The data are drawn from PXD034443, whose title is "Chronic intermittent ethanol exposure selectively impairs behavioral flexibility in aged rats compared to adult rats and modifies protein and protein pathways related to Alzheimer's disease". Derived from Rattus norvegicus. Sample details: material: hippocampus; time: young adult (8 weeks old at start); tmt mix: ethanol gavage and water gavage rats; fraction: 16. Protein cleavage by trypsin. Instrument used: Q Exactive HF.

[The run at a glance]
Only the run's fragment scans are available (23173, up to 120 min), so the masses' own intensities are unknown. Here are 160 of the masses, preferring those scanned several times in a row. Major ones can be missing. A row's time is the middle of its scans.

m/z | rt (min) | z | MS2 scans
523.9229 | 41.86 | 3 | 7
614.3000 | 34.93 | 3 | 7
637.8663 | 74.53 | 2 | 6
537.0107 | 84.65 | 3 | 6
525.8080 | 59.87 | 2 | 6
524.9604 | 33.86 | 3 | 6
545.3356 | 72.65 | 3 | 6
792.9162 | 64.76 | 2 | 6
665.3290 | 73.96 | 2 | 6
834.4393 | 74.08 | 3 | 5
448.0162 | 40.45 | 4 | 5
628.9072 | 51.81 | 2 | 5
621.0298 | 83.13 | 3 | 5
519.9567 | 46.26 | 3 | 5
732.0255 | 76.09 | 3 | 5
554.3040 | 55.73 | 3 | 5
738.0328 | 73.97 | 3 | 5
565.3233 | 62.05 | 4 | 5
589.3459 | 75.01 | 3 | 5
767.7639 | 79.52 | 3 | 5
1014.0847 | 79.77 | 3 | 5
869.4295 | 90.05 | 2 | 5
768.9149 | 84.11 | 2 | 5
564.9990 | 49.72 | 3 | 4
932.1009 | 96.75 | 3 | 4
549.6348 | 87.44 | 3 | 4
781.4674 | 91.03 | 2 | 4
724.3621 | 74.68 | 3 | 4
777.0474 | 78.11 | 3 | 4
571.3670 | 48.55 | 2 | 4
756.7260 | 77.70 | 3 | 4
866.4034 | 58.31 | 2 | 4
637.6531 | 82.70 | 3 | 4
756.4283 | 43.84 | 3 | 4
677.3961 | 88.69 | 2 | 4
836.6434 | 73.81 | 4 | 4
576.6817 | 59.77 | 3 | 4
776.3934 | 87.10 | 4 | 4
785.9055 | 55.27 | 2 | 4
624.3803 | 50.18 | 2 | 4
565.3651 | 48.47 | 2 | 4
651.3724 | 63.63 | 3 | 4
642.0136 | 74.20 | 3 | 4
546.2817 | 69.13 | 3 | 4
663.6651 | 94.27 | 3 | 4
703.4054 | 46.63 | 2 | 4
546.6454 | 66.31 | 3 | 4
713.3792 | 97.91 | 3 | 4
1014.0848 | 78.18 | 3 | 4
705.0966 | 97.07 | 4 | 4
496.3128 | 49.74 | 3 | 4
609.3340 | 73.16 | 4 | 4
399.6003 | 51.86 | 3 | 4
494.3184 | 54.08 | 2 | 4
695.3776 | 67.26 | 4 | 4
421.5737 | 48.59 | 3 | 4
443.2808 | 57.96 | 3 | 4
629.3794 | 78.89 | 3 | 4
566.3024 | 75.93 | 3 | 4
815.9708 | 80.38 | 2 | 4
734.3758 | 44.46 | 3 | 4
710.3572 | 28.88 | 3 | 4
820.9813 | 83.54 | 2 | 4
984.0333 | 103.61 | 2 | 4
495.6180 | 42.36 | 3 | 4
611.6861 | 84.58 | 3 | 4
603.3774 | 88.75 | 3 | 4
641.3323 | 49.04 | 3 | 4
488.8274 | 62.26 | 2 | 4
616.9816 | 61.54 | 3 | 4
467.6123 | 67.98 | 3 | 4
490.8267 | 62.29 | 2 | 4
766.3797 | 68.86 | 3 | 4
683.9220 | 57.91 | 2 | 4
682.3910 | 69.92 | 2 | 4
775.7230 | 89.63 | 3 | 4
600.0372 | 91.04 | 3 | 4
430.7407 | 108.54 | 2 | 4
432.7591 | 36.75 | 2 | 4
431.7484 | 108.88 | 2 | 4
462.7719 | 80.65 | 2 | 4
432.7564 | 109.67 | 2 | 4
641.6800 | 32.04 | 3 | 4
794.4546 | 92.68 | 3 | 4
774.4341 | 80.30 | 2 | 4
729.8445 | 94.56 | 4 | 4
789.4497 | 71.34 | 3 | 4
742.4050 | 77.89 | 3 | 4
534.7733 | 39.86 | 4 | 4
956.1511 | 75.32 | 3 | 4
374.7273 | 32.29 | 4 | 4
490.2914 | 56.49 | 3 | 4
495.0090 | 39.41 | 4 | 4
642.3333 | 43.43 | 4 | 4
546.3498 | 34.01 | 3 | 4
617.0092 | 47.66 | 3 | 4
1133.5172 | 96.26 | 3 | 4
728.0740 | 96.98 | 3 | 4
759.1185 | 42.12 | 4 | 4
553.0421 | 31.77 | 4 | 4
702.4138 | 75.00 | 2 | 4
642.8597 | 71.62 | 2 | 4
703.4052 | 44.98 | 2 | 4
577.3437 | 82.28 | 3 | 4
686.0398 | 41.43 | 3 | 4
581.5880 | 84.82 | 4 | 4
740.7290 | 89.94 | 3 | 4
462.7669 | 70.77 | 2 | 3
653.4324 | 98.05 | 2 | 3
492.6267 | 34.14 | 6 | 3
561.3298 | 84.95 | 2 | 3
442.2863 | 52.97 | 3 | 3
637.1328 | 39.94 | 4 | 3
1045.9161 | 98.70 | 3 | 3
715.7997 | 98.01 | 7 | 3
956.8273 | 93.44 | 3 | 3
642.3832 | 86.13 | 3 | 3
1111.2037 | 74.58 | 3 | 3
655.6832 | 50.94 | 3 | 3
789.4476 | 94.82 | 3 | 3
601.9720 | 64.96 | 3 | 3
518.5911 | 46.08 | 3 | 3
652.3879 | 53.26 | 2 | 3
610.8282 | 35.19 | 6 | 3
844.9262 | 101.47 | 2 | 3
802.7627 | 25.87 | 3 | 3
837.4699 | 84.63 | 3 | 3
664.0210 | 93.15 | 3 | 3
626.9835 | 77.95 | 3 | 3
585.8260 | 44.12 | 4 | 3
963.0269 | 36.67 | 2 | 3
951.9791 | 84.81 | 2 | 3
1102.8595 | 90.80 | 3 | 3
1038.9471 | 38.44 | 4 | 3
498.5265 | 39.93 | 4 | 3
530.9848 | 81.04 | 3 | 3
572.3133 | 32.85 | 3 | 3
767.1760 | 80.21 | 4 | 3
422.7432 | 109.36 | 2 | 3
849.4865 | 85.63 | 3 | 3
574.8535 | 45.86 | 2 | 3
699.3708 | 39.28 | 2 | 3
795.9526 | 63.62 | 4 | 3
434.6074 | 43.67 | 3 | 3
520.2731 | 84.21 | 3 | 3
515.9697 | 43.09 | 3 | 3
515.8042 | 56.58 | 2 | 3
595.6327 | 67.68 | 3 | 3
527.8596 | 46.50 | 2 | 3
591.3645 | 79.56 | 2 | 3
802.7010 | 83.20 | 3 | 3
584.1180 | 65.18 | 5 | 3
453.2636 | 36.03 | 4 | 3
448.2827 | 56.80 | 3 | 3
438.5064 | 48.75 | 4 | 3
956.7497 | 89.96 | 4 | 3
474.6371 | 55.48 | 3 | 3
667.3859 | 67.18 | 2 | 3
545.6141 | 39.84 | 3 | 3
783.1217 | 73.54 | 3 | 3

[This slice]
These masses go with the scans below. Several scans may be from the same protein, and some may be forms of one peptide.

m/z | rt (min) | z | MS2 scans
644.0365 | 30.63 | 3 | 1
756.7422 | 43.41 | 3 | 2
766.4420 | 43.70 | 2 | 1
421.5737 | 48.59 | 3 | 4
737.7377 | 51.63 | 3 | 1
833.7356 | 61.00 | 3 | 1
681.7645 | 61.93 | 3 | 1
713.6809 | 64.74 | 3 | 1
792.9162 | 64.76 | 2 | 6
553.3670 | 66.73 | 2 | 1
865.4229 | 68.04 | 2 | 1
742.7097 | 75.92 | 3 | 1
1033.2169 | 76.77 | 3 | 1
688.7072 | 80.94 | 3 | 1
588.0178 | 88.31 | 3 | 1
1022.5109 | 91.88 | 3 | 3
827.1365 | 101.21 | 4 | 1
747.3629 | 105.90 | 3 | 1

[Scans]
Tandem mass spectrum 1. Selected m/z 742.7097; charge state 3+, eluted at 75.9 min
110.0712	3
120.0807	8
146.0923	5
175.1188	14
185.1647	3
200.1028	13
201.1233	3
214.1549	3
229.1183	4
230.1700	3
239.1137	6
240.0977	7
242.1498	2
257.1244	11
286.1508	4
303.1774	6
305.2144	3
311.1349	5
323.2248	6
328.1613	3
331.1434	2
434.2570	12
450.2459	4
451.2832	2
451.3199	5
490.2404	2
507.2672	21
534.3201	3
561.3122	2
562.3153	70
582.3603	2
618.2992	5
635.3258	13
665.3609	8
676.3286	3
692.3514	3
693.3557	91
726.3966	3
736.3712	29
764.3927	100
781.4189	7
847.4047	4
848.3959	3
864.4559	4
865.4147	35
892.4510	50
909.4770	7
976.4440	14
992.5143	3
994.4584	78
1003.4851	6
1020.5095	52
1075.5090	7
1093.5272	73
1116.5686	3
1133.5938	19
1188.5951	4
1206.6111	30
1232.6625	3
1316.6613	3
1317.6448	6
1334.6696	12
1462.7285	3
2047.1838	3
Peptide matches: {"(tmtpro)-EQMAQQLVEETQGFQR": "near certain, 99%"}
Labelled peaks: 120.0807 is imm. F, 175.1188 is y1, 200.1028 is AQ internal, 201.1233 is VE-CO internal, 214.1549 is QL-CO internal, 229.1183 is VE internal, 242.1498 is QL internal, 257.1244 is QQ internal, 286.1508 is y2-NH3, 303.1774 is y2, 305.2144 is tag ion, 328.1613 is AQQ internal, 331.1434 is QMA internal, 434.2570 is b1, 450.2459 is y3, 490.2404 is y4-NH3, 507.2672 is y4, 534.3201 is a2, 562.3153 is b2, 618.2992 is y5-NH3, 635.3258 is y5, 665.3609 is a3, 676.3286 is b3-NH3, 693.3557 is b3, 736.3712 is y6, 764.3927 is b4, 847.4047 is y7-H2O, 848.3959 is y7-NH3, 864.4559 is a5, 865.4147 is y7, 892.4510 is b5, 976.4440 is y8-H2O, 992.5143 is a6, 994.4584 is y8, 1003.4851 is b6-NH3, 1020.5095 is b6, 1075.5090 is y9-H2O, 1093.5272 is y9, 1116.5686 is b7-NH3, 1133.5938 is b7, 1188.5951 is y10-H2O, 1206.6111 is y10, 1232.6625 is b8, 1316.6613 is y11-H2O, 1317.6448 is y11-NH3, 1334.6696 is y11, 1462.7285 is y12

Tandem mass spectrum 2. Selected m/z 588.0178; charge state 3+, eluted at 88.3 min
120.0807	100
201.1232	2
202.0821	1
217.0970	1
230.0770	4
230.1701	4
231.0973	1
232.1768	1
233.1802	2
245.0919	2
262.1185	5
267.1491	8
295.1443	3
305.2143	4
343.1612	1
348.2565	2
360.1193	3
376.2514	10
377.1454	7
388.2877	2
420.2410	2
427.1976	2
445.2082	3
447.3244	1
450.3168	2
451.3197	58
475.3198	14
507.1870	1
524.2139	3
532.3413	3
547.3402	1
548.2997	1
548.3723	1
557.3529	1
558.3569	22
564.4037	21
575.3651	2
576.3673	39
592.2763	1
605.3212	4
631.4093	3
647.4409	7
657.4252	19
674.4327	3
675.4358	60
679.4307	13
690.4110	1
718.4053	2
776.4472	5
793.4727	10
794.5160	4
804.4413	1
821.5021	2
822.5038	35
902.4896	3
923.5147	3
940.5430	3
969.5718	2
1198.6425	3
Peptide matches: {"(tmtpro)-AVTVFFNDIK(tmtpro)": "near certain, 99%"}
Labelled peaks: 120.0807 is imm. F, 201.1232 is VT internal, 202.0821 is ND-CO internal, 230.0770 is ND internal, 262.1185 is FN internal, 267.1491 is FF-CO internal, 295.1443 is FF internal, 305.2143 is tag ion, 343.1612 is NDI internal, 348.2565 is a1, 376.2514 is b1, 377.1454 is FND internal, 447.3244 is a2, 451.3197 is y1, 475.3198 is b2, 524.2139 is FFND internal, 548.3723 is a3, 558.3569 is b3-H2O, 564.4037 is y2, 576.3673 is b3, 647.4409 is a4, 657.4252 is b4-H2O, 675.4358 is b4, 679.4307 is y3, 776.4472 is y4-NH3, 793.4727 is y4, 822.5038 is b5, 923.5147 is y5-NH3, 940.5430 is y5, 969.5718 is b6, 1198.6425 is b8

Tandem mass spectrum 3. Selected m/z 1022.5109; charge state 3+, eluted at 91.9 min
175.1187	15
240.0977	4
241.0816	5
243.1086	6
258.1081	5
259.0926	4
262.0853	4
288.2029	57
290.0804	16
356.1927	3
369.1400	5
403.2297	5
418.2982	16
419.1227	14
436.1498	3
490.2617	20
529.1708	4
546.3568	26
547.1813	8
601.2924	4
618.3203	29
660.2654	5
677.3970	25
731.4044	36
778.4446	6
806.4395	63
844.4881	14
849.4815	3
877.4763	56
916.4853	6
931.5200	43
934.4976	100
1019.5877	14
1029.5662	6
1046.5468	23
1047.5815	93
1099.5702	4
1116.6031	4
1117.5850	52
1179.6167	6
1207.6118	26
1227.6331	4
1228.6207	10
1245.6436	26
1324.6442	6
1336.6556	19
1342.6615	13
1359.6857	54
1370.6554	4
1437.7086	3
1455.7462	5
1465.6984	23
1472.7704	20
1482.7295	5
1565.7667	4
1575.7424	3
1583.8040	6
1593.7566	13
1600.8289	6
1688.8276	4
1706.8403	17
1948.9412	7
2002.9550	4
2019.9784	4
Peptide matches: {"(tmtpro)-LQMEAGLC(cam)EEQLNQADSLLQSDIR": "near certain, 99%"}
Labelled peaks: 175.1187 is y1, 240.0977 is EQ-H2O internal, 241.0816 is EE-H2O internal, 243.1086 is NQ internal, 258.1081 is EQ internal, 259.0926 is EE internal, 262.0853 is C(cam)E-CO internal, 288.2029 is y2, 290.0804 is C(cam)E internal, 356.1927 is QLN internal, 403.2297 is y3, 418.2982 is b1, 419.1227 is C(cam)EE internal, 490.2617 is y4, 546.3568 is b2, 547.1813 is C(cam)EEQ internal, 601.2924 is y5-NH3, 618.3203 is y5, 677.3970 is b3, 731.4044 is y6, 778.4446 is a4, 806.4395 is b4, 844.4881 is y7, 849.4815 is a5, 877.4763 is b5, 916.4853 is b6-H2O, 931.5200 is y8, 934.4976 is b6, 1019.5877 is a7, 1029.5662 is b7-H2O, 1046.5468 is y9, 1047.5815 is b7, 1099.5702 is y10-H2O, 1117.5850 is y10, 1179.6167 is a8, 1207.6118 is b8, 1227.6331 is y11-H2O, 1228.6207 is y11-NH3, 1245.6436 is y11, 1336.6556 is b9, 1342.6615 is y12-NH3, 1359.6857 is y12, 1437.7086 is a10, 1455.7462 is y13-NH3, 1465.6984 is b10, 1472.7704 is y13, 1565.7667 is a11, 1575.7424 is b11-H2O, 1583.8040 is y14-NH3, 1593.7566 is b11, 1600.8289 is y14, 1688.8276 is b12-H2O, 1706.8403 is b12, 1948.9412 is b14, 2002.9550 is b15-NH3, 2019.9784 is b15

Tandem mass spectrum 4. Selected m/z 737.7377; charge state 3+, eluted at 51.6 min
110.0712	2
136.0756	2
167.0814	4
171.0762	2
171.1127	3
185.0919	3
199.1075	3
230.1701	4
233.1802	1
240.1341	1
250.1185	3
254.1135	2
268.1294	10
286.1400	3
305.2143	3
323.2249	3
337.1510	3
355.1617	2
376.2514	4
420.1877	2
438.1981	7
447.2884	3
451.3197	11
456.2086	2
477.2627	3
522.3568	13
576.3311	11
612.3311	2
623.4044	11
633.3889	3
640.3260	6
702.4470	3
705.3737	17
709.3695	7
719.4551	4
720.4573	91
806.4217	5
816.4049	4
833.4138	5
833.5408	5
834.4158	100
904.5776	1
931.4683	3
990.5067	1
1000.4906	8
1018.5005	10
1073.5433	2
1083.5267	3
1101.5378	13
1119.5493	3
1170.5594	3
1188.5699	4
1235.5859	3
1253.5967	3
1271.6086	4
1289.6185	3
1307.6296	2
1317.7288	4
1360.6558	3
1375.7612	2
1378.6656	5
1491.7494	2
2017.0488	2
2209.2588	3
Peptide matches: {"(tmtpro)-AAEEEPSTSTAIPTAK(tmtpro)": "near certain, 99%"}
Labelled peaks: 167.0814 is PS-H2O internal, 171.1127 is PT-CO internal, 185.0919 is PS internal, 199.1075 is PT internal, 268.1294 is PST-H2O internal, 286.1400 is PST internal, 305.2143 is tag ion, 376.2514 is b1, 447.2884 is b2, 451.3197 is y1, 522.3568 is y2, 576.3311 is b3, 623.4044 is y3, 702.4470 is y4-H2O, 705.3737 is b4, 720.4573 is y4, 806.4217 is a5, 816.4049 is b5-H2O, 833.5408 is y5, 834.4158 is b5, 904.5776 is y6, 931.4683 is b6, 990.5067 is a7, 1000.4906 is b7-H2O, 1018.5005 is b7, 1101.5378 is b8-H2O, 1119.5493 is b8, 1188.5699 is b9-H2O, 1289.6185 is b10-H2O, 1307.6296 is b10, 1360.6558 is b11-H2O, 1378.6656 is b11, 1491.7494 is b12

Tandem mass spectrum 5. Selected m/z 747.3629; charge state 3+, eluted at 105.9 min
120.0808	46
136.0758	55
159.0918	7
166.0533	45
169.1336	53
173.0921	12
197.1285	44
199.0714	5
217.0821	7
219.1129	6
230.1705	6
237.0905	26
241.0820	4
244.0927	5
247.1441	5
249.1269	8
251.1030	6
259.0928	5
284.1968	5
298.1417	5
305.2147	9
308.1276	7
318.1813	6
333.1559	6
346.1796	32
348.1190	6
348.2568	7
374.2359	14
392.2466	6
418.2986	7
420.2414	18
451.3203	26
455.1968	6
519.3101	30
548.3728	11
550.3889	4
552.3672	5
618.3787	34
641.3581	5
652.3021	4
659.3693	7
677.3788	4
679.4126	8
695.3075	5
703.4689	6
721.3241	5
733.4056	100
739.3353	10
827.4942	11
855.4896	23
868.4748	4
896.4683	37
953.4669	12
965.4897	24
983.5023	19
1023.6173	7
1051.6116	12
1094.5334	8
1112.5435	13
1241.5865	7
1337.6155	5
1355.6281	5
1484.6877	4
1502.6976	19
Peptide matches: {"(tmtpro)-DVVDYSEENFAIVFAAM(ox)": "near certain, 99%"}
Labelled peaks: 120.0808 is imm. F, 136.0758 is imm. Y, 166.0533 is y1, 173.0921 is y2-CH4SO, 199.0714 is SE-H2O internal, 217.0821 is SE internal, 219.1129 is FA internal, 237.0905 is y2, 241.0820 is EE-H2O internal, 244.0927 is EN internal, 247.1441 is VF internal, 251.1030 is YS internal, 259.0928 is EE internal, 284.1968 is AIV internal, 305.2147 is tag ion, 308.1276 is y3, 318.1813 is VFA internal, 333.1559 is NFA internal, 392.2466 is a1, 420.2414 is b1, 455.1968 is y4, 519.3101 is b2, 618.3787 is b3, 733.4056 is b4, 868.4748 is a5, 896.4683 is b5, 965.4897 is b6-H2O, 983.5023 is b6, 1094.5334 is b7-H2O, 1112.5435 is b7, 1241.5865 is b8, 1337.6155 is b9-H2O, 1355.6281 is b9, 1484.6877 is b10-H2O, 1502.6976 is b10

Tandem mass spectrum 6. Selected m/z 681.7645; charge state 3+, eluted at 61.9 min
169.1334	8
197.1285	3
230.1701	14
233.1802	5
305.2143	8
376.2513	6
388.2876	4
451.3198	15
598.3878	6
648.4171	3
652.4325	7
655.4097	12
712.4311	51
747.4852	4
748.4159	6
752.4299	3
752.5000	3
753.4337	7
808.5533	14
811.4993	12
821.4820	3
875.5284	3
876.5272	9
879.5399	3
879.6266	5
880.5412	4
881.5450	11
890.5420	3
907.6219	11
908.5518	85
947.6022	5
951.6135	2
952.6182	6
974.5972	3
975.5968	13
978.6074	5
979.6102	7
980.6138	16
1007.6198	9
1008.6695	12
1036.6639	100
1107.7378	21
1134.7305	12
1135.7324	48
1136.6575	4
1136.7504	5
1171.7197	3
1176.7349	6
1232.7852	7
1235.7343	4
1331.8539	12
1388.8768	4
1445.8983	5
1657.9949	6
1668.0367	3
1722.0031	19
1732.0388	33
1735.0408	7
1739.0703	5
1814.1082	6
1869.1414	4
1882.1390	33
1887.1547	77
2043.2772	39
Peptide matches: {"(tmtpro)-AK(tmtpro)VEVPVGGFK(tmtpro)": "near certain, 99%"}
Labelled peaks: 169.1334 is VP-CO internal, 197.1285 is VP internal, 305.2143 is tag ion, 376.2513 is b1, 451.3198 is y1, 598.3878 is y2, 655.4097 is y3, 712.4311 is y4, 808.5533 is b2, 811.4993 is y5, 879.6266 is a3, 907.6219 is b3, 908.5518 is y6, 1007.6198 is y7, 1008.6695 is a4, 1036.6639 is b4, 1107.7378 is a5, 1135.7324 is b5, 1136.6575 is y8, 1232.7852 is b6, 1235.7343 is y9, 1331.8539 is b7, 1388.8768 is b8, 1445.8983 is b9, 1668.0367 is y10, 2043.2772 is parent

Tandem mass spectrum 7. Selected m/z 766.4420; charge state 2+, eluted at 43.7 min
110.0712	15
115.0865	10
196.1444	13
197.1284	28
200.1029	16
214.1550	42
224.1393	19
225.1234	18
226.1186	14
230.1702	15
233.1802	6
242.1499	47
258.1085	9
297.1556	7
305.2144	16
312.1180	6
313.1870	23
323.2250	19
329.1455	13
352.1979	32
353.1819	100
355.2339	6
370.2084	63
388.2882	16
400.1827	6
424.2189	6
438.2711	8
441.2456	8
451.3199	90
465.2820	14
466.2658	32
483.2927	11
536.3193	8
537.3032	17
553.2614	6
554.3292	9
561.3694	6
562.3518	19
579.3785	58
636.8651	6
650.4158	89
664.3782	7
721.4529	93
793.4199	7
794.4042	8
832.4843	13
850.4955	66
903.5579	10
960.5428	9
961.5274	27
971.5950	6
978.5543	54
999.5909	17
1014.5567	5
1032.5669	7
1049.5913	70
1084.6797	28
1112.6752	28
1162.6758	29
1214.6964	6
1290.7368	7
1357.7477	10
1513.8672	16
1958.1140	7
Peptide matches: {"QLQLAQEAAQK(tmtpro)": "near certain, 99%"}
Labelled peaks: 200.1029 is AQ internal, 214.1550 is a2, 224.1393 is b2-H2O, 225.1234 is b2-NH3, 242.1499 is b2, 258.1085 is QE internal, 305.2144 is tag ion, 313.1870 is QLA internal, 329.1455 is AQE internal, 352.1979 is b3-H2O, 353.1819 is b3-NH3, 355.2339 is LQL internal, 370.2084 is b3, 400.1827 is AQEA internal, 441.2456 is QLAQ internal, 451.3199 is y1, 465.2820 is b4-H2O, 466.2658 is b4-NH3, 483.2927 is b4, 536.3193 is b5-H2O, 537.3032 is b5-NH3, 554.3292 is b5, 561.3694 is y2-H2O, 562.3518 is y2-NH3, 579.3785 is y2, 636.8651 is y9-H2O²⁺, 650.4158 is y3, 664.3782 is b6-H2O, 721.4529 is y4, 793.4199 is b7-H2O, 794.4042 is b7-NH3, 832.4843 is y5-H2O, 850.4955 is y5, 960.5428 is y6-H2O, 961.5274 is y6-NH3, 978.5543 is y6, 1032.5669 is y7-NH3, 1049.5913 is y7, 1162.6758 is y8, 1290.7368 is y9

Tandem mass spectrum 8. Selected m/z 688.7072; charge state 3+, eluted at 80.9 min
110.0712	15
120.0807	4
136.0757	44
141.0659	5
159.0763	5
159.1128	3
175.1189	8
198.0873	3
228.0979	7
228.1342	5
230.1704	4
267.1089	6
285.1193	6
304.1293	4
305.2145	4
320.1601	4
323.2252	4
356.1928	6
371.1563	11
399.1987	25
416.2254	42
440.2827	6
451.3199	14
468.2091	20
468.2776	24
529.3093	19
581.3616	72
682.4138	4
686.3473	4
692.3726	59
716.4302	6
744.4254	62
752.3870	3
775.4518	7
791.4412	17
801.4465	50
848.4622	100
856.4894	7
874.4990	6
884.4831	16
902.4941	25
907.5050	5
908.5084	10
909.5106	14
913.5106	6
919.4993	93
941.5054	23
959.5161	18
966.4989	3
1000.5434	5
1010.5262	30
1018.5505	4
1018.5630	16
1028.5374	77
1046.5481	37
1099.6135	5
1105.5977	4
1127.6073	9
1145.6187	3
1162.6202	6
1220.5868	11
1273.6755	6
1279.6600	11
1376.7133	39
Peptide matches: {"(tmtpro)-YLYGTGSVAGVYLPGSR": "near certain, 99%"}
Labelled peaks: 136.0757 is imm. Y, 141.0659 is GT-H2O internal, 159.0763 is GT internal, 175.1189 is y1, 228.1342 is VAG internal, 305.2145 is tag ion, 320.1601 is GVY internal, 399.1987 is y4-NH3, 416.2254 is y4, 440.2827 is a1, 468.2776 is b1, 529.3093 is y5, 581.3616 is b2, 692.3726 is y6, 716.4302 is a3, 744.4254 is b3, 791.4412 is y7, 801.4465 is b4, 848.4622 is y8, 874.4990 is a5, 884.4831 is b5-H2O, 902.4941 is b5, 919.4993 is y9, 941.5054 is b6-H2O, 959.5161 is b6, 1018.5505 is a7, 1018.5630 is y10, 1028.5374 is b7-H2O, 1046.5481 is b7, 1105.5977 is y11, 1127.6073 is b8-H2O, 1145.6187 is b8, 1162.6202 is y12, 1273.6755 is b10

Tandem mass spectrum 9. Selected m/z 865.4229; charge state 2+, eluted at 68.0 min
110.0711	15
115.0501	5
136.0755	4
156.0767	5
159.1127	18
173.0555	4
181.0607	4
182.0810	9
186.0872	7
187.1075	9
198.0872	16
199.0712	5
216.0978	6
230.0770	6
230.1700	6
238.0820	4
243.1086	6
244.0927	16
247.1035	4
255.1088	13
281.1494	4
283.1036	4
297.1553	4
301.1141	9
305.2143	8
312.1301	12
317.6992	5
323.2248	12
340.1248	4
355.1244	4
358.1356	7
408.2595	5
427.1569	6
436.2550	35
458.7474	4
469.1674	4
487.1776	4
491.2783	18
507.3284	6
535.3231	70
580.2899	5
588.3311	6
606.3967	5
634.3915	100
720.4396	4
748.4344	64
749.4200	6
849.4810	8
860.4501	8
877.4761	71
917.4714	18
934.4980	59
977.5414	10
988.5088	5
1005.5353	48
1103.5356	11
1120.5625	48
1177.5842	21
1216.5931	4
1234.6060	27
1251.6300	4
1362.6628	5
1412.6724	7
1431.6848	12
Peptide matches: {"(tmtpro)-MVVNEGADGGQSVY": "near certain, 99%"}
Labelled peaks: 115.0501 is GG internal, 136.0755 is imm. Y, 159.1127 is SV-CO internal, 173.0555 is DG internal, 182.0810 is y1, 186.0872 is GQ internal, 187.1075 is SV internal, 198.0872 is QS-H2O internal, 216.0978 is QS internal, 230.0770 is DGG internal, 243.1086 is GGQ internal, 244.0927 is NE internal, 281.1494 is y2, 283.1036 is NEG-H2O internal, 301.1141 is NEG internal, 305.2143 is tag ion, 358.1356 is DGGQ internal, 408.2595 is a1, 436.2550 is b1, 507.3284 is a2, 535.3231 is b2, 606.3967 is a3, 634.3915 is b3, 720.4396 is a4, 748.4344 is b4, 849.4810 is a5, 860.4501 is b5-NH3, 877.4761 is b5, 917.4714 is b6-NH3, 934.4980 is b6, 977.5414 is a7, 988.5088 is b7-NH3, 1005.5353 is b7, 1103.5356 is b8-NH3, 1120.5625 is b8, 1177.5842 is b9, 1216.5931 is b10-H2O, 1234.6060 is b10, 1362.6628 is b11, 1431.6848 is b12-H2O

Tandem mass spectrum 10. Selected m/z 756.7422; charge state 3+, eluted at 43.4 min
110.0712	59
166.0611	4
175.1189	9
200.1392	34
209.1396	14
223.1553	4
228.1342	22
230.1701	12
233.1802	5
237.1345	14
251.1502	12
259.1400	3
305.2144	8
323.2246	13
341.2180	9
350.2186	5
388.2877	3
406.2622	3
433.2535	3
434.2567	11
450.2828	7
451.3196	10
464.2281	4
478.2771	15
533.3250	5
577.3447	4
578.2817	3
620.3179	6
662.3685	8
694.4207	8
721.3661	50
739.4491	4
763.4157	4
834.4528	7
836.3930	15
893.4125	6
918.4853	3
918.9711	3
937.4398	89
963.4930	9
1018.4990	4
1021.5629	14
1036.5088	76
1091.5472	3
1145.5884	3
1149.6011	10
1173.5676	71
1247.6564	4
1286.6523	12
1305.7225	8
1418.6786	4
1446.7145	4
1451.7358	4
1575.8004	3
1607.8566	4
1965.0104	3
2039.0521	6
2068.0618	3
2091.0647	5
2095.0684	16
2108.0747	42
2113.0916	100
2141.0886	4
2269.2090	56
Peptide matches: {"(tmtpro)-EVETAEQRPTEGWK(tmtpro)": "very likely, 90%"}
Labelled peaks: 305.2144 is tag ion, 406.2622 is a1, 434.2567 is b1, 451.3196 is y1, 533.3250 is b2, 662.3685 is b3, 694.4207 is y3, 763.4157 is b4, 834.4528 is b5, 963.4930 is b6, 1021.5629 is y6, 1091.5472 is b7, 1247.6564 is b8, 1305.7225 is y8

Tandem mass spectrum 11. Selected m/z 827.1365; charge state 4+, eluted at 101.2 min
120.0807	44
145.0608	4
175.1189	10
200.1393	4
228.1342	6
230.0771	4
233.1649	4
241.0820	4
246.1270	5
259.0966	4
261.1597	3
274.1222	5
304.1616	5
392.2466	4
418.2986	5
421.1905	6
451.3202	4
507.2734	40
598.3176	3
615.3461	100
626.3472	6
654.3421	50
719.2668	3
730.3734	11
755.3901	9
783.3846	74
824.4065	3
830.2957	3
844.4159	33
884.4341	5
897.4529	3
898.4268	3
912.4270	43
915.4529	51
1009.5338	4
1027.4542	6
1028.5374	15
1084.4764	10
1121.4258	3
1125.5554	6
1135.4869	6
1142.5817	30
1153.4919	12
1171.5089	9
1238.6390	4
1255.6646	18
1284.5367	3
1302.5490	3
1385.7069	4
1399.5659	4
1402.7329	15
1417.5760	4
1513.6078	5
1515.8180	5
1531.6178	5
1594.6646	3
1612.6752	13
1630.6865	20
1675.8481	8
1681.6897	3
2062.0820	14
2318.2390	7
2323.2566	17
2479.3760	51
Peptide matches: {"(tmtpro)-SDFEEN(deam)GSMDNVC(cam)LFLNLANDPTIER": "near certain, 99%"}
Labelled peaks: 120.0807 is imm. F, 145.0608 is GS internal, 175.1189 is y1, 200.1393 is LN-CO internal, 228.1342 is LN internal, 230.0771 is DN internal, 233.1649 is LF-CO internal, 246.1270 is C(cam)L-CO internal, 261.1597 is LF internal, 274.1222 is C(cam)L internal, 304.1616 is y2, 392.2466 is b1, 421.1905 is C(cam)LF internal, 507.2734 is b2, 598.3176 is y5-NH3, 615.3461 is y5, 626.3472 is a3, 654.3421 is b3, 730.3734 is y6, 755.3901 is a4, 783.3846 is b4, 844.4159 is y7, 884.4341 is a5, 898.4268 is y8-NH3, 912.4270 is b5, 915.4529 is y8, 1027.4542 is b6, 1028.5374 is y9, 1084.4764 is b7, 1125.5554 is y10-NH3, 1142.5817 is y10, 1153.4919 is b8-H2O, 1171.5089 is b8, 1238.6390 is y11-NH3, 1255.6646 is y11, 1284.5367 is b9-H2O, 1302.5490 is b9, 1385.7069 is y12-NH3, 1399.5659 is b10-H2O, 1402.7329 is y12, 1417.5760 is b10, 1513.6078 is b11-H2O, 1515.8180 is y13, 1531.6178 is b11, 1612.6752 is b12-H2O, 1630.6865 is b12, 1675.8481 is y14

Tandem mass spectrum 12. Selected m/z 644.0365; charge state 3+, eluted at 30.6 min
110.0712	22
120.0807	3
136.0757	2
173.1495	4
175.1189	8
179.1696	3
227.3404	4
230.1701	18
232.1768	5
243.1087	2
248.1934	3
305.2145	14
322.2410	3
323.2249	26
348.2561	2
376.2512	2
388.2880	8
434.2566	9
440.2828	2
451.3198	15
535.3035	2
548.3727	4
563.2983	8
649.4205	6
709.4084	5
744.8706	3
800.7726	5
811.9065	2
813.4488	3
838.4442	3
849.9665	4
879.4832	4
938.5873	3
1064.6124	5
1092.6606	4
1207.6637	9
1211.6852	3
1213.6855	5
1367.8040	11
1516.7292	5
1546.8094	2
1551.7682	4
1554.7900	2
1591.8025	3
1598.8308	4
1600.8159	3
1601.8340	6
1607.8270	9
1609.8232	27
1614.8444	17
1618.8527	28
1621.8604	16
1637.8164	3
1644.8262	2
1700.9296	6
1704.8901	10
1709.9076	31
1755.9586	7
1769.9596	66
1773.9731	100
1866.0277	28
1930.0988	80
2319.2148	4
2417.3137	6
Peptide matches: {"(tmtpro)-EEPK(tmtpro)EEEK(tmtpro)": "very likely, 90%"}
Labelled peaks: 305.2145 is tag ion, 434.2566 is b1, 451.3198 is y1, 535.3035 is a2, 563.2983 is b2, 709.4084 is y3, 838.4442 is y4, 1092.6606 is b4, 1367.8040 is y6, 1930.0988 is parent

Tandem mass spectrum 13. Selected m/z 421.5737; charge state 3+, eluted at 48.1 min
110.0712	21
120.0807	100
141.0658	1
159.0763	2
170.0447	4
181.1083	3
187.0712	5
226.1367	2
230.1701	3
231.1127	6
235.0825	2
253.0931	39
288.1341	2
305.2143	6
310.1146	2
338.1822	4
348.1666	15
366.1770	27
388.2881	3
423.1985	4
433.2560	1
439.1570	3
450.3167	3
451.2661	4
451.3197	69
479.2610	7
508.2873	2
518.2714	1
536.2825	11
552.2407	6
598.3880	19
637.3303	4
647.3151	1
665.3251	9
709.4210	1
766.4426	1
Peptide matches: {"HDIIGEFK(tmtpro)": "near certain, 99%"}
Labelled peaks: 110.0712 is imm. H, 120.0807 is imm. F, 159.0763 is GE-CO internal, 187.0712 is GE internal, 235.0825 is b2-H2O, 253.0931 is b2, 305.2143 is tag ion, 338.1822 is a3, 348.1666 is b3-H2O, 366.1770 is b3, 451.2661 is a4, 451.3197 is y1, 479.2610 is b4, 508.2873 is a5, 518.2714 is b5-H2O, 536.2825 is b5, 598.3880 is y2, 637.3303 is a6, 647.3151 is b6-H2O, 665.3251 is b6, 709.4210 is y3-H2O, 766.4426 is y4-H2O

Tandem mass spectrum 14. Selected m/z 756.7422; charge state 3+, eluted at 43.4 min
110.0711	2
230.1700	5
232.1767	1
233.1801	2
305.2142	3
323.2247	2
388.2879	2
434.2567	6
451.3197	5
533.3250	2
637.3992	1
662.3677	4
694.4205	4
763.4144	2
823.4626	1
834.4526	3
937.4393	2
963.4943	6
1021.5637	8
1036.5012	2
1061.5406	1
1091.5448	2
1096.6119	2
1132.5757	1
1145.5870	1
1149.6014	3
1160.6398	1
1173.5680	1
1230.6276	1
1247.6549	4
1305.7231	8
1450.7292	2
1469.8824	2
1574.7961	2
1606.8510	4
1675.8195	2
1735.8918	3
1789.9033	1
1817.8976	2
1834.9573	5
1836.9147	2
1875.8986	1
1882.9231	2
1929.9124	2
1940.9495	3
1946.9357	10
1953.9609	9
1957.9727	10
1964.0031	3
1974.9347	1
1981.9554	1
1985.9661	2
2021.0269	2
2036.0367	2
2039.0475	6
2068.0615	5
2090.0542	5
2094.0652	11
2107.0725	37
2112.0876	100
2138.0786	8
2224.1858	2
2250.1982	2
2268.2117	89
Same precursor as scan 10 and at about the same time. The peaks in common include that scan's b5, b6, b7, b8, y1, y3, y6 and y8.
Peptide matches: {"(tmtpro)-EVETAEQRPTEGWK(tmtpro)": "near certain, 99%"}
Labelled peaks: 305.2142 is tag ion, 434.2567 is b1, 451.3197 is y1, 533.3250 is b2, 637.3992 is y2, 662.3677 is b3, 694.4205 is y3, 763.4144 is b4, 823.4626 is y4, 834.4526 is b5, 963.4943 is b6, 1021.5637 is y6, 1091.5448 is b7, 1160.6398 is y7-NH3, 1230.6276 is b8-NH3, 1247.6549 is b8, 1305.7231 is y8, 1574.7961 is b11, 1606.8510 is y11, 1735.8918 is y12, 1789.9033 is a13, 1817.8976 is b13, 1834.9573 is y13, 2268.2117 is parent

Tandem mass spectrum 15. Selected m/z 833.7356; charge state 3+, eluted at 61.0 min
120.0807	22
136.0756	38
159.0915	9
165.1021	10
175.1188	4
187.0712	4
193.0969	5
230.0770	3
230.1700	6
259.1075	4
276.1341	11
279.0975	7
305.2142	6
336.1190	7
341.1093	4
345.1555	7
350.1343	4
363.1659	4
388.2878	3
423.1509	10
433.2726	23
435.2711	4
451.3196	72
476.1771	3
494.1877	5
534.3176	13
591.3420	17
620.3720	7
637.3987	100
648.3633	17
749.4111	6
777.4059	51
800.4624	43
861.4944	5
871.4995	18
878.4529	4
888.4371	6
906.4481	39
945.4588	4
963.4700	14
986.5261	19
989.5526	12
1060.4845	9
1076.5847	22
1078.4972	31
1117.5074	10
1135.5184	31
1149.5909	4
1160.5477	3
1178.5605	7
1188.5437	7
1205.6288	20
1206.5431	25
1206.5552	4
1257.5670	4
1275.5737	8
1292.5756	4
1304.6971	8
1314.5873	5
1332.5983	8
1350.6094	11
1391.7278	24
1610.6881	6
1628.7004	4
Peptide matches: {"(tmtpro)-QTGGEEGDGASGYDAYWK(tmtpro)": "near certain, 99%"}
Labelled peaks: 136.0756 is imm. Y, 159.0915 is imm. W, 187.0712 is GE internal, 230.0770 is GDG internal, 279.0975 is YD internal, 305.2142 is tag ion, 336.1190 is GYD internal, 350.1343 is YDA internal, 423.1509 is SGYD internal, 433.2726 is b1, 451.3196 is y1, 534.3176 is b2, 591.3420 is b3, 620.3720 is y2-NH3, 637.3987 is y2, 648.3633 is b4, 749.4111 is a5, 777.4059 is b5, 800.4624 is y3, 871.4995 is y4, 878.4529 is a6, 888.4371 is b6-H2O, 906.4481 is b6, 945.4588 is b7-H2O, 963.4700 is b7, 986.5261 is y5, 1060.4845 is b8-H2O, 1078.4972 is b8, 1117.5074 is b9-H2O, 1135.5184 is b9, 1149.5909 is y6, 1178.5605 is a10, 1188.5437 is b10-H2O, 1206.5552 is b10, 1275.5737 is b11-H2O, 1332.5983 is b12-H2O, 1350.6094 is b12, 1610.6881 is b14-H2O, 1628.7004 is b14

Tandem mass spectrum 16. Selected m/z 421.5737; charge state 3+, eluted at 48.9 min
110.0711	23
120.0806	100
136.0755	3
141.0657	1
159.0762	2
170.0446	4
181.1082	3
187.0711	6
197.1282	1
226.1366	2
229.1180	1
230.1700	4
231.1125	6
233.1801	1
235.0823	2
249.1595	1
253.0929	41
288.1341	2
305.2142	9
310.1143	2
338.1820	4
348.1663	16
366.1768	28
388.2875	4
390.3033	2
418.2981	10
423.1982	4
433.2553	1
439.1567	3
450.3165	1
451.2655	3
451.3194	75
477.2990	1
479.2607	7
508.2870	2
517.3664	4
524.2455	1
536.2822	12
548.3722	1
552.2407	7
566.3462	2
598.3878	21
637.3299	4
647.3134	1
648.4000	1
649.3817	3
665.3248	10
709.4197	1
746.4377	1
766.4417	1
The same precursor as scan 13. Recurring here: that scan's b2, b3, b4, b5, b6, y1 and y2.
Peptide matches: {"HDIIGEFK(tmtpro)": "near certain, 99%"}
Labelled peaks: 110.0711 is imm. H, 120.0806 is imm. F, 159.0762 is GE-CO internal, 187.0711 is GE internal, 229.1180 is DI internal, 235.0823 is b2-H2O, 253.0929 is b2, 305.2142 is tag ion, 338.1820 is a3, 348.1663 is b3-H2O, 366.1768 is b3, 451.2655 is a4, 451.3194 is y1, 479.2607 is b4, 508.2870 is a5, 536.2822 is b5, 598.3878 is y2, 637.3299 is a6, 647.3134 is b6-H2O, 665.3248 is b6, 709.4197 is y3-H2O, 766.4417 is y4-H2O

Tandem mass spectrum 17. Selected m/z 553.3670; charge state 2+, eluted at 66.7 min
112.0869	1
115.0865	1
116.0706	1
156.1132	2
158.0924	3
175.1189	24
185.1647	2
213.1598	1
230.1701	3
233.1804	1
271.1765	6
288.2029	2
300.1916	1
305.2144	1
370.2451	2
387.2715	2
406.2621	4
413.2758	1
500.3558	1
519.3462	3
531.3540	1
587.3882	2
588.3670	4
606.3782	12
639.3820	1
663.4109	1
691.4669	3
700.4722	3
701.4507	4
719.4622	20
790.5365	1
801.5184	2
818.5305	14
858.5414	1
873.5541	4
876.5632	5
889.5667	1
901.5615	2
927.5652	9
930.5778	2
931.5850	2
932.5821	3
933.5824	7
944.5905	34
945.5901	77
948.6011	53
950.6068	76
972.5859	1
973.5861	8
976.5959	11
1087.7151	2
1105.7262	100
Peptide matches: {"(tmtpro)-TISLVIR": "near certain, 99%"}
Labelled peaks: 112.0869 is imm. R-NH3, 158.0924 is y1-NH3, 175.1189 is y1, 271.1765 is y2-NH3, 288.2029 is y2, 300.1916 is SLV internal, 305.2144 is tag ion, 370.2451 is y3-NH3, 387.2715 is y3, 406.2621 is b1, 413.2758 is ISLV internal, 500.3558 is y4, 519.3462 is b2, 587.3882 is y5, 588.3670 is b3-H2O, 606.3782 is b3, 691.4669 is a4, 700.4722 is y6, 701.4507 is b4-H2O, 719.4622 is b4, 790.5365 is a5, 818.5305 is b5, 1105.7262 is parent

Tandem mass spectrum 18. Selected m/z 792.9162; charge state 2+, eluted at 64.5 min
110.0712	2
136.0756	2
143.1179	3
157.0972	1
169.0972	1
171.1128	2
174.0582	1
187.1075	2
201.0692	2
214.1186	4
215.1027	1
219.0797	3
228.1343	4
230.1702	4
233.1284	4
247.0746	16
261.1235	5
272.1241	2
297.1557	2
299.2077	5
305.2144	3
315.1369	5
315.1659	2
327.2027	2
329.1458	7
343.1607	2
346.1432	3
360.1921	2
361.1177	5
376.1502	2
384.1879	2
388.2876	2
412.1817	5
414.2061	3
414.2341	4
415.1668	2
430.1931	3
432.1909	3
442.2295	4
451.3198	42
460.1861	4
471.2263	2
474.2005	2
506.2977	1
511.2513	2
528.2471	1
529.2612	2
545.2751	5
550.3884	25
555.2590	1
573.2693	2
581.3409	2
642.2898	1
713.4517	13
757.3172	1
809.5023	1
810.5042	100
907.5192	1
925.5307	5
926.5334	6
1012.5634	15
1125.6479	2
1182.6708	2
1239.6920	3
Peptide matches: {"MDVGGLSDPYVK(tmtpro)": "near certain, 99%"}
Labelled peaks: 136.0756 is imm. Y, 143.1179 is GL-CO internal, 157.0972 is VG internal, 171.1128 is GL internal, 187.1075 is DV-CO internal, 214.1186 is VGG internal, 215.1027 is DV internal, 219.0797 is a2, 228.1343 is GGL internal, 233.1284 is PY-CO internal, 247.0746 is b2, 261.1235 is PY internal, 272.1241 is DVG internal, 305.2144 is tag ion, 315.1659 is GGLS internal, 327.2027 is VGGL internal, 329.1458 is DVGG internal, 346.1432 is b3, 360.1921 is PYV internal, 376.1502 is DPY internal, 432.1909 is a5, 451.3198 is y1, 460.1861 is b5, 545.2751 is a6, 550.3884 is y2, 555.2590 is b6-H2O, 573.2693 is b6, 642.2898 is b7-H2O, 713.4517 is y3, 757.3172 is b8-H2O, 810.5042 is y4, 907.5192 is y5-H2O, 925.5307 is y5, 926.5334 is y5 isotope, 1012.5634 is y6, 1125.6479 is y7, 1182.6708 is y8, 1239.6920 is y9

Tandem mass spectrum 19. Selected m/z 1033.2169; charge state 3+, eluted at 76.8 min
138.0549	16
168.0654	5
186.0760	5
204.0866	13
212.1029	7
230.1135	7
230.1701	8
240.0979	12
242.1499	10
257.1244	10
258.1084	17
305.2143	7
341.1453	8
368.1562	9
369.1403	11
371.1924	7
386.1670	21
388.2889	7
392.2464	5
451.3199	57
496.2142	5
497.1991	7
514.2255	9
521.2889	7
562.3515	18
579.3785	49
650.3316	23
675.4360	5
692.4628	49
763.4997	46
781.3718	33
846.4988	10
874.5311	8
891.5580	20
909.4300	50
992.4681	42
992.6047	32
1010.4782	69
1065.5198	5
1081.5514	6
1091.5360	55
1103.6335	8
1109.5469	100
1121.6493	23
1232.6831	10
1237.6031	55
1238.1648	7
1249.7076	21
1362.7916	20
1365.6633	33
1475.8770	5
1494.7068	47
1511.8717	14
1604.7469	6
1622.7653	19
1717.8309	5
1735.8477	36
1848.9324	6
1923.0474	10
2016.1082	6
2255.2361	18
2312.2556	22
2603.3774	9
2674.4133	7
Peptide matches: {"(tmtpro)-SEEMQTVQQEQILQETQALQK(tmtpro)": "near certain, 99%"}
Labelled peaks: 212.1029 is QT-H2O internal, 230.1135 is QT internal, 240.0979 is QE-H2O internal, 242.1499 is QI internal, 257.1244 is QQ internal, 258.1084 is QE internal, 305.2143 is tag ion, 368.1562 is QQE-H2O internal, 371.1924 is EQI internal, 386.1670 is QQE internal, 392.2464 is b1, 451.3199 is y1, 514.2255 is QQEQ internal, 521.2889 is b2, 562.3515 is y2-NH3, 579.3785 is y2, 650.3316 is b3, 675.4360 is y3-NH3, 692.4628 is y3, 763.4997 is y4, 781.3718 is b4, 874.5311 is y5-NH3, 891.5580 is y5, 909.4300 is b5, 992.4681 is b6-H2O, 992.6047 is y6, 1010.4782 is b6, 1081.5514 is a7, 1091.5360 is b7-H2O, 1103.6335 is y7-H2O, 1109.5469 is b7, 1121.6493 is y7, 1232.6831 is y8-NH3, 1237.6031 is b8, 1249.7076 is y8, 1362.7916 is y9, 1365.6633 is b9, 1475.8770 is y10, 1494.7068 is b10, 1604.7469 is b11-H2O, 1622.7653 is b11, 1717.8309 is b12-H2O, 1735.8477 is b12, 1848.9324 is b13

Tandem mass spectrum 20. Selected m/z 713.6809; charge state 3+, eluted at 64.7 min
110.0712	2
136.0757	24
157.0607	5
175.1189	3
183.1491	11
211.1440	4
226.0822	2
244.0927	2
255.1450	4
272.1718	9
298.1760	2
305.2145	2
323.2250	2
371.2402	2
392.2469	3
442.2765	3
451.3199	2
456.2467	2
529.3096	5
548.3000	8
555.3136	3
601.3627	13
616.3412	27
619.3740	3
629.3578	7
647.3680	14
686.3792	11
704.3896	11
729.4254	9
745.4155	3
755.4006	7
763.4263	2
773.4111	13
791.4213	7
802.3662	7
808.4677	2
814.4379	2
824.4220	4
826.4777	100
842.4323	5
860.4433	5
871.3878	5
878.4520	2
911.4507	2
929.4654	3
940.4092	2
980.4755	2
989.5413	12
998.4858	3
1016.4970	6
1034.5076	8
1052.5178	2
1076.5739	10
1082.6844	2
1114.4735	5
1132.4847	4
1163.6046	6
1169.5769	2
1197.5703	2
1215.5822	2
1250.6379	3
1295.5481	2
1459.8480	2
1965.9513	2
Peptide matches: {"(tmtpro)-SSS(ph)VGSSSSYPISSAVPR": "toss-up, 55%", "(tmtpro)-SS(ph)SVGSSSSYPISSAVPR": "toss-up, 40%"}
Labelled peaks (first sequence): 136.0757 is imm. Y, 175.1189 is y1, 183.1491 is PI-CO internal, 211.1440 is PI internal, 255.1450 is y2-NH3, 272.1718 is y2, 298.1760 is PIS internal, 305.2145 is tag ion, 371.2402 is y3, 392.2469 is b1, 442.2765 is y4, 456.2467 is PISSA internal, 529.3096 is y5, 548.3000 is b3-H3PO4, 555.3136 is PISSAV internal, 616.3412 is y6, 647.3680 is b4-H3PO4, 704.3896 is b5-H3PO4, 729.4254 is y7, 791.4213 is b6-H3PO4, 802.3662 is b5, 808.4677 is y8-H2O, 826.4777 is y8, 871.3878 is b6-H2O, 878.4520 is b7-H3PO4, 989.5413 is y9, 1052.5178 is b9-H3PO4, 1076.5739 is y10, 1132.4847 is b9-H2O, 1163.6046 is y11, 1215.5822 is b10-H3PO4, 1250.6379 is y12, 1295.5481 is b10-H2O

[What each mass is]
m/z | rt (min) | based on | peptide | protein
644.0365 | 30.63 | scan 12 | (tmtpro)-EEPK(tmtpro)EEEK(tmtpro) | Syt1
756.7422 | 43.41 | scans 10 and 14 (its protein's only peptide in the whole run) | (tmtpro)-EVETAEQRPTEGWK(tmtpro) | Ppp1r18 (rests on one peptide)
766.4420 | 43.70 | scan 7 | QLQLAQEAAQK(tmtpro) | Plec
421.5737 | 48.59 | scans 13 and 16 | HDIIGEFK(tmtpro) | Syt1
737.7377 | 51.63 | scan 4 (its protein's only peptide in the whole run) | (tmtpro)-AAEEEPSTSTAIPTAK(tmtpro) | Ppil2 (rests on one peptide)
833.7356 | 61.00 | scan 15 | (tmtpro)-QTGGEEGDGASGYDAYWK(tmtpro) | Zfp330
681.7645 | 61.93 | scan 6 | (tmtpro)-AK(tmtpro)VEVPVGGFK(tmtpro) | Plec
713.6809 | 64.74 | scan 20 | (tmtpro)-SSS(ph)VGSSSSYPISSAVPR (site uncertain) | Plec
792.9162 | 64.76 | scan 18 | MDVGGLSDPYVK(tmtpro) | Syt1 (or a close relative)
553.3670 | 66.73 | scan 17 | (tmtpro)-TISLVIR | Plec
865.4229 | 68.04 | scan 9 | (tmtpro)-MVVNEGADGGQSVY | Hint1
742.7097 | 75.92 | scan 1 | (tmtpro)-EQMAQQLVEETQGFQR | Plec
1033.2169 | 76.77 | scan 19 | (tmtpro)-SEEMQTVQQEQILQETQALQK(tmtpro) | Plec
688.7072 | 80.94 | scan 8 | (tmtpro)-YLYGTGSVAGVYLPGSR | Plec
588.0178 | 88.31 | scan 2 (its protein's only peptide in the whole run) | (tmtpro)-AVTVFFNDIK(tmtpro) | Slc16a7 (rests on one peptide)
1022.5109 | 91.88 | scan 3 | (tmtpro)-LQMEAGLC(cam)EEQLNQADSLLQSDIR | a variant or close relative of Plec
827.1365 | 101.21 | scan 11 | (tmtpro)-SDFEEN(deam)GSMDNVC(cam)LFLNLANDPTIER | Atp6v1b2
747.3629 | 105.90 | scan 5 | (tmtpro)-DVVDYSEENFAIVFAAM(ox) | Atp6v1b2

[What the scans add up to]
- Scans 1, 3, 6, 7, 8, 17, 19 and 20: 8 peptides of Plectin (Plec, P30427) or of its close relatives.
- Scans 5 and 11: 2 peptides of V-type proton ATPase subunit B, brain isoform (Atp6v1b2, P62815). These scans cover residues 218-234 and 246-271 of its 511 residues.
- Scans 12, 13, 16 and 18: 3 peptides of Synaptotagmin-1 (Syt1, P21707). These scans cover residues 134-141, 237-244 and 302-313 of its 421 residues. 1 of the peptides could also come from a close relative.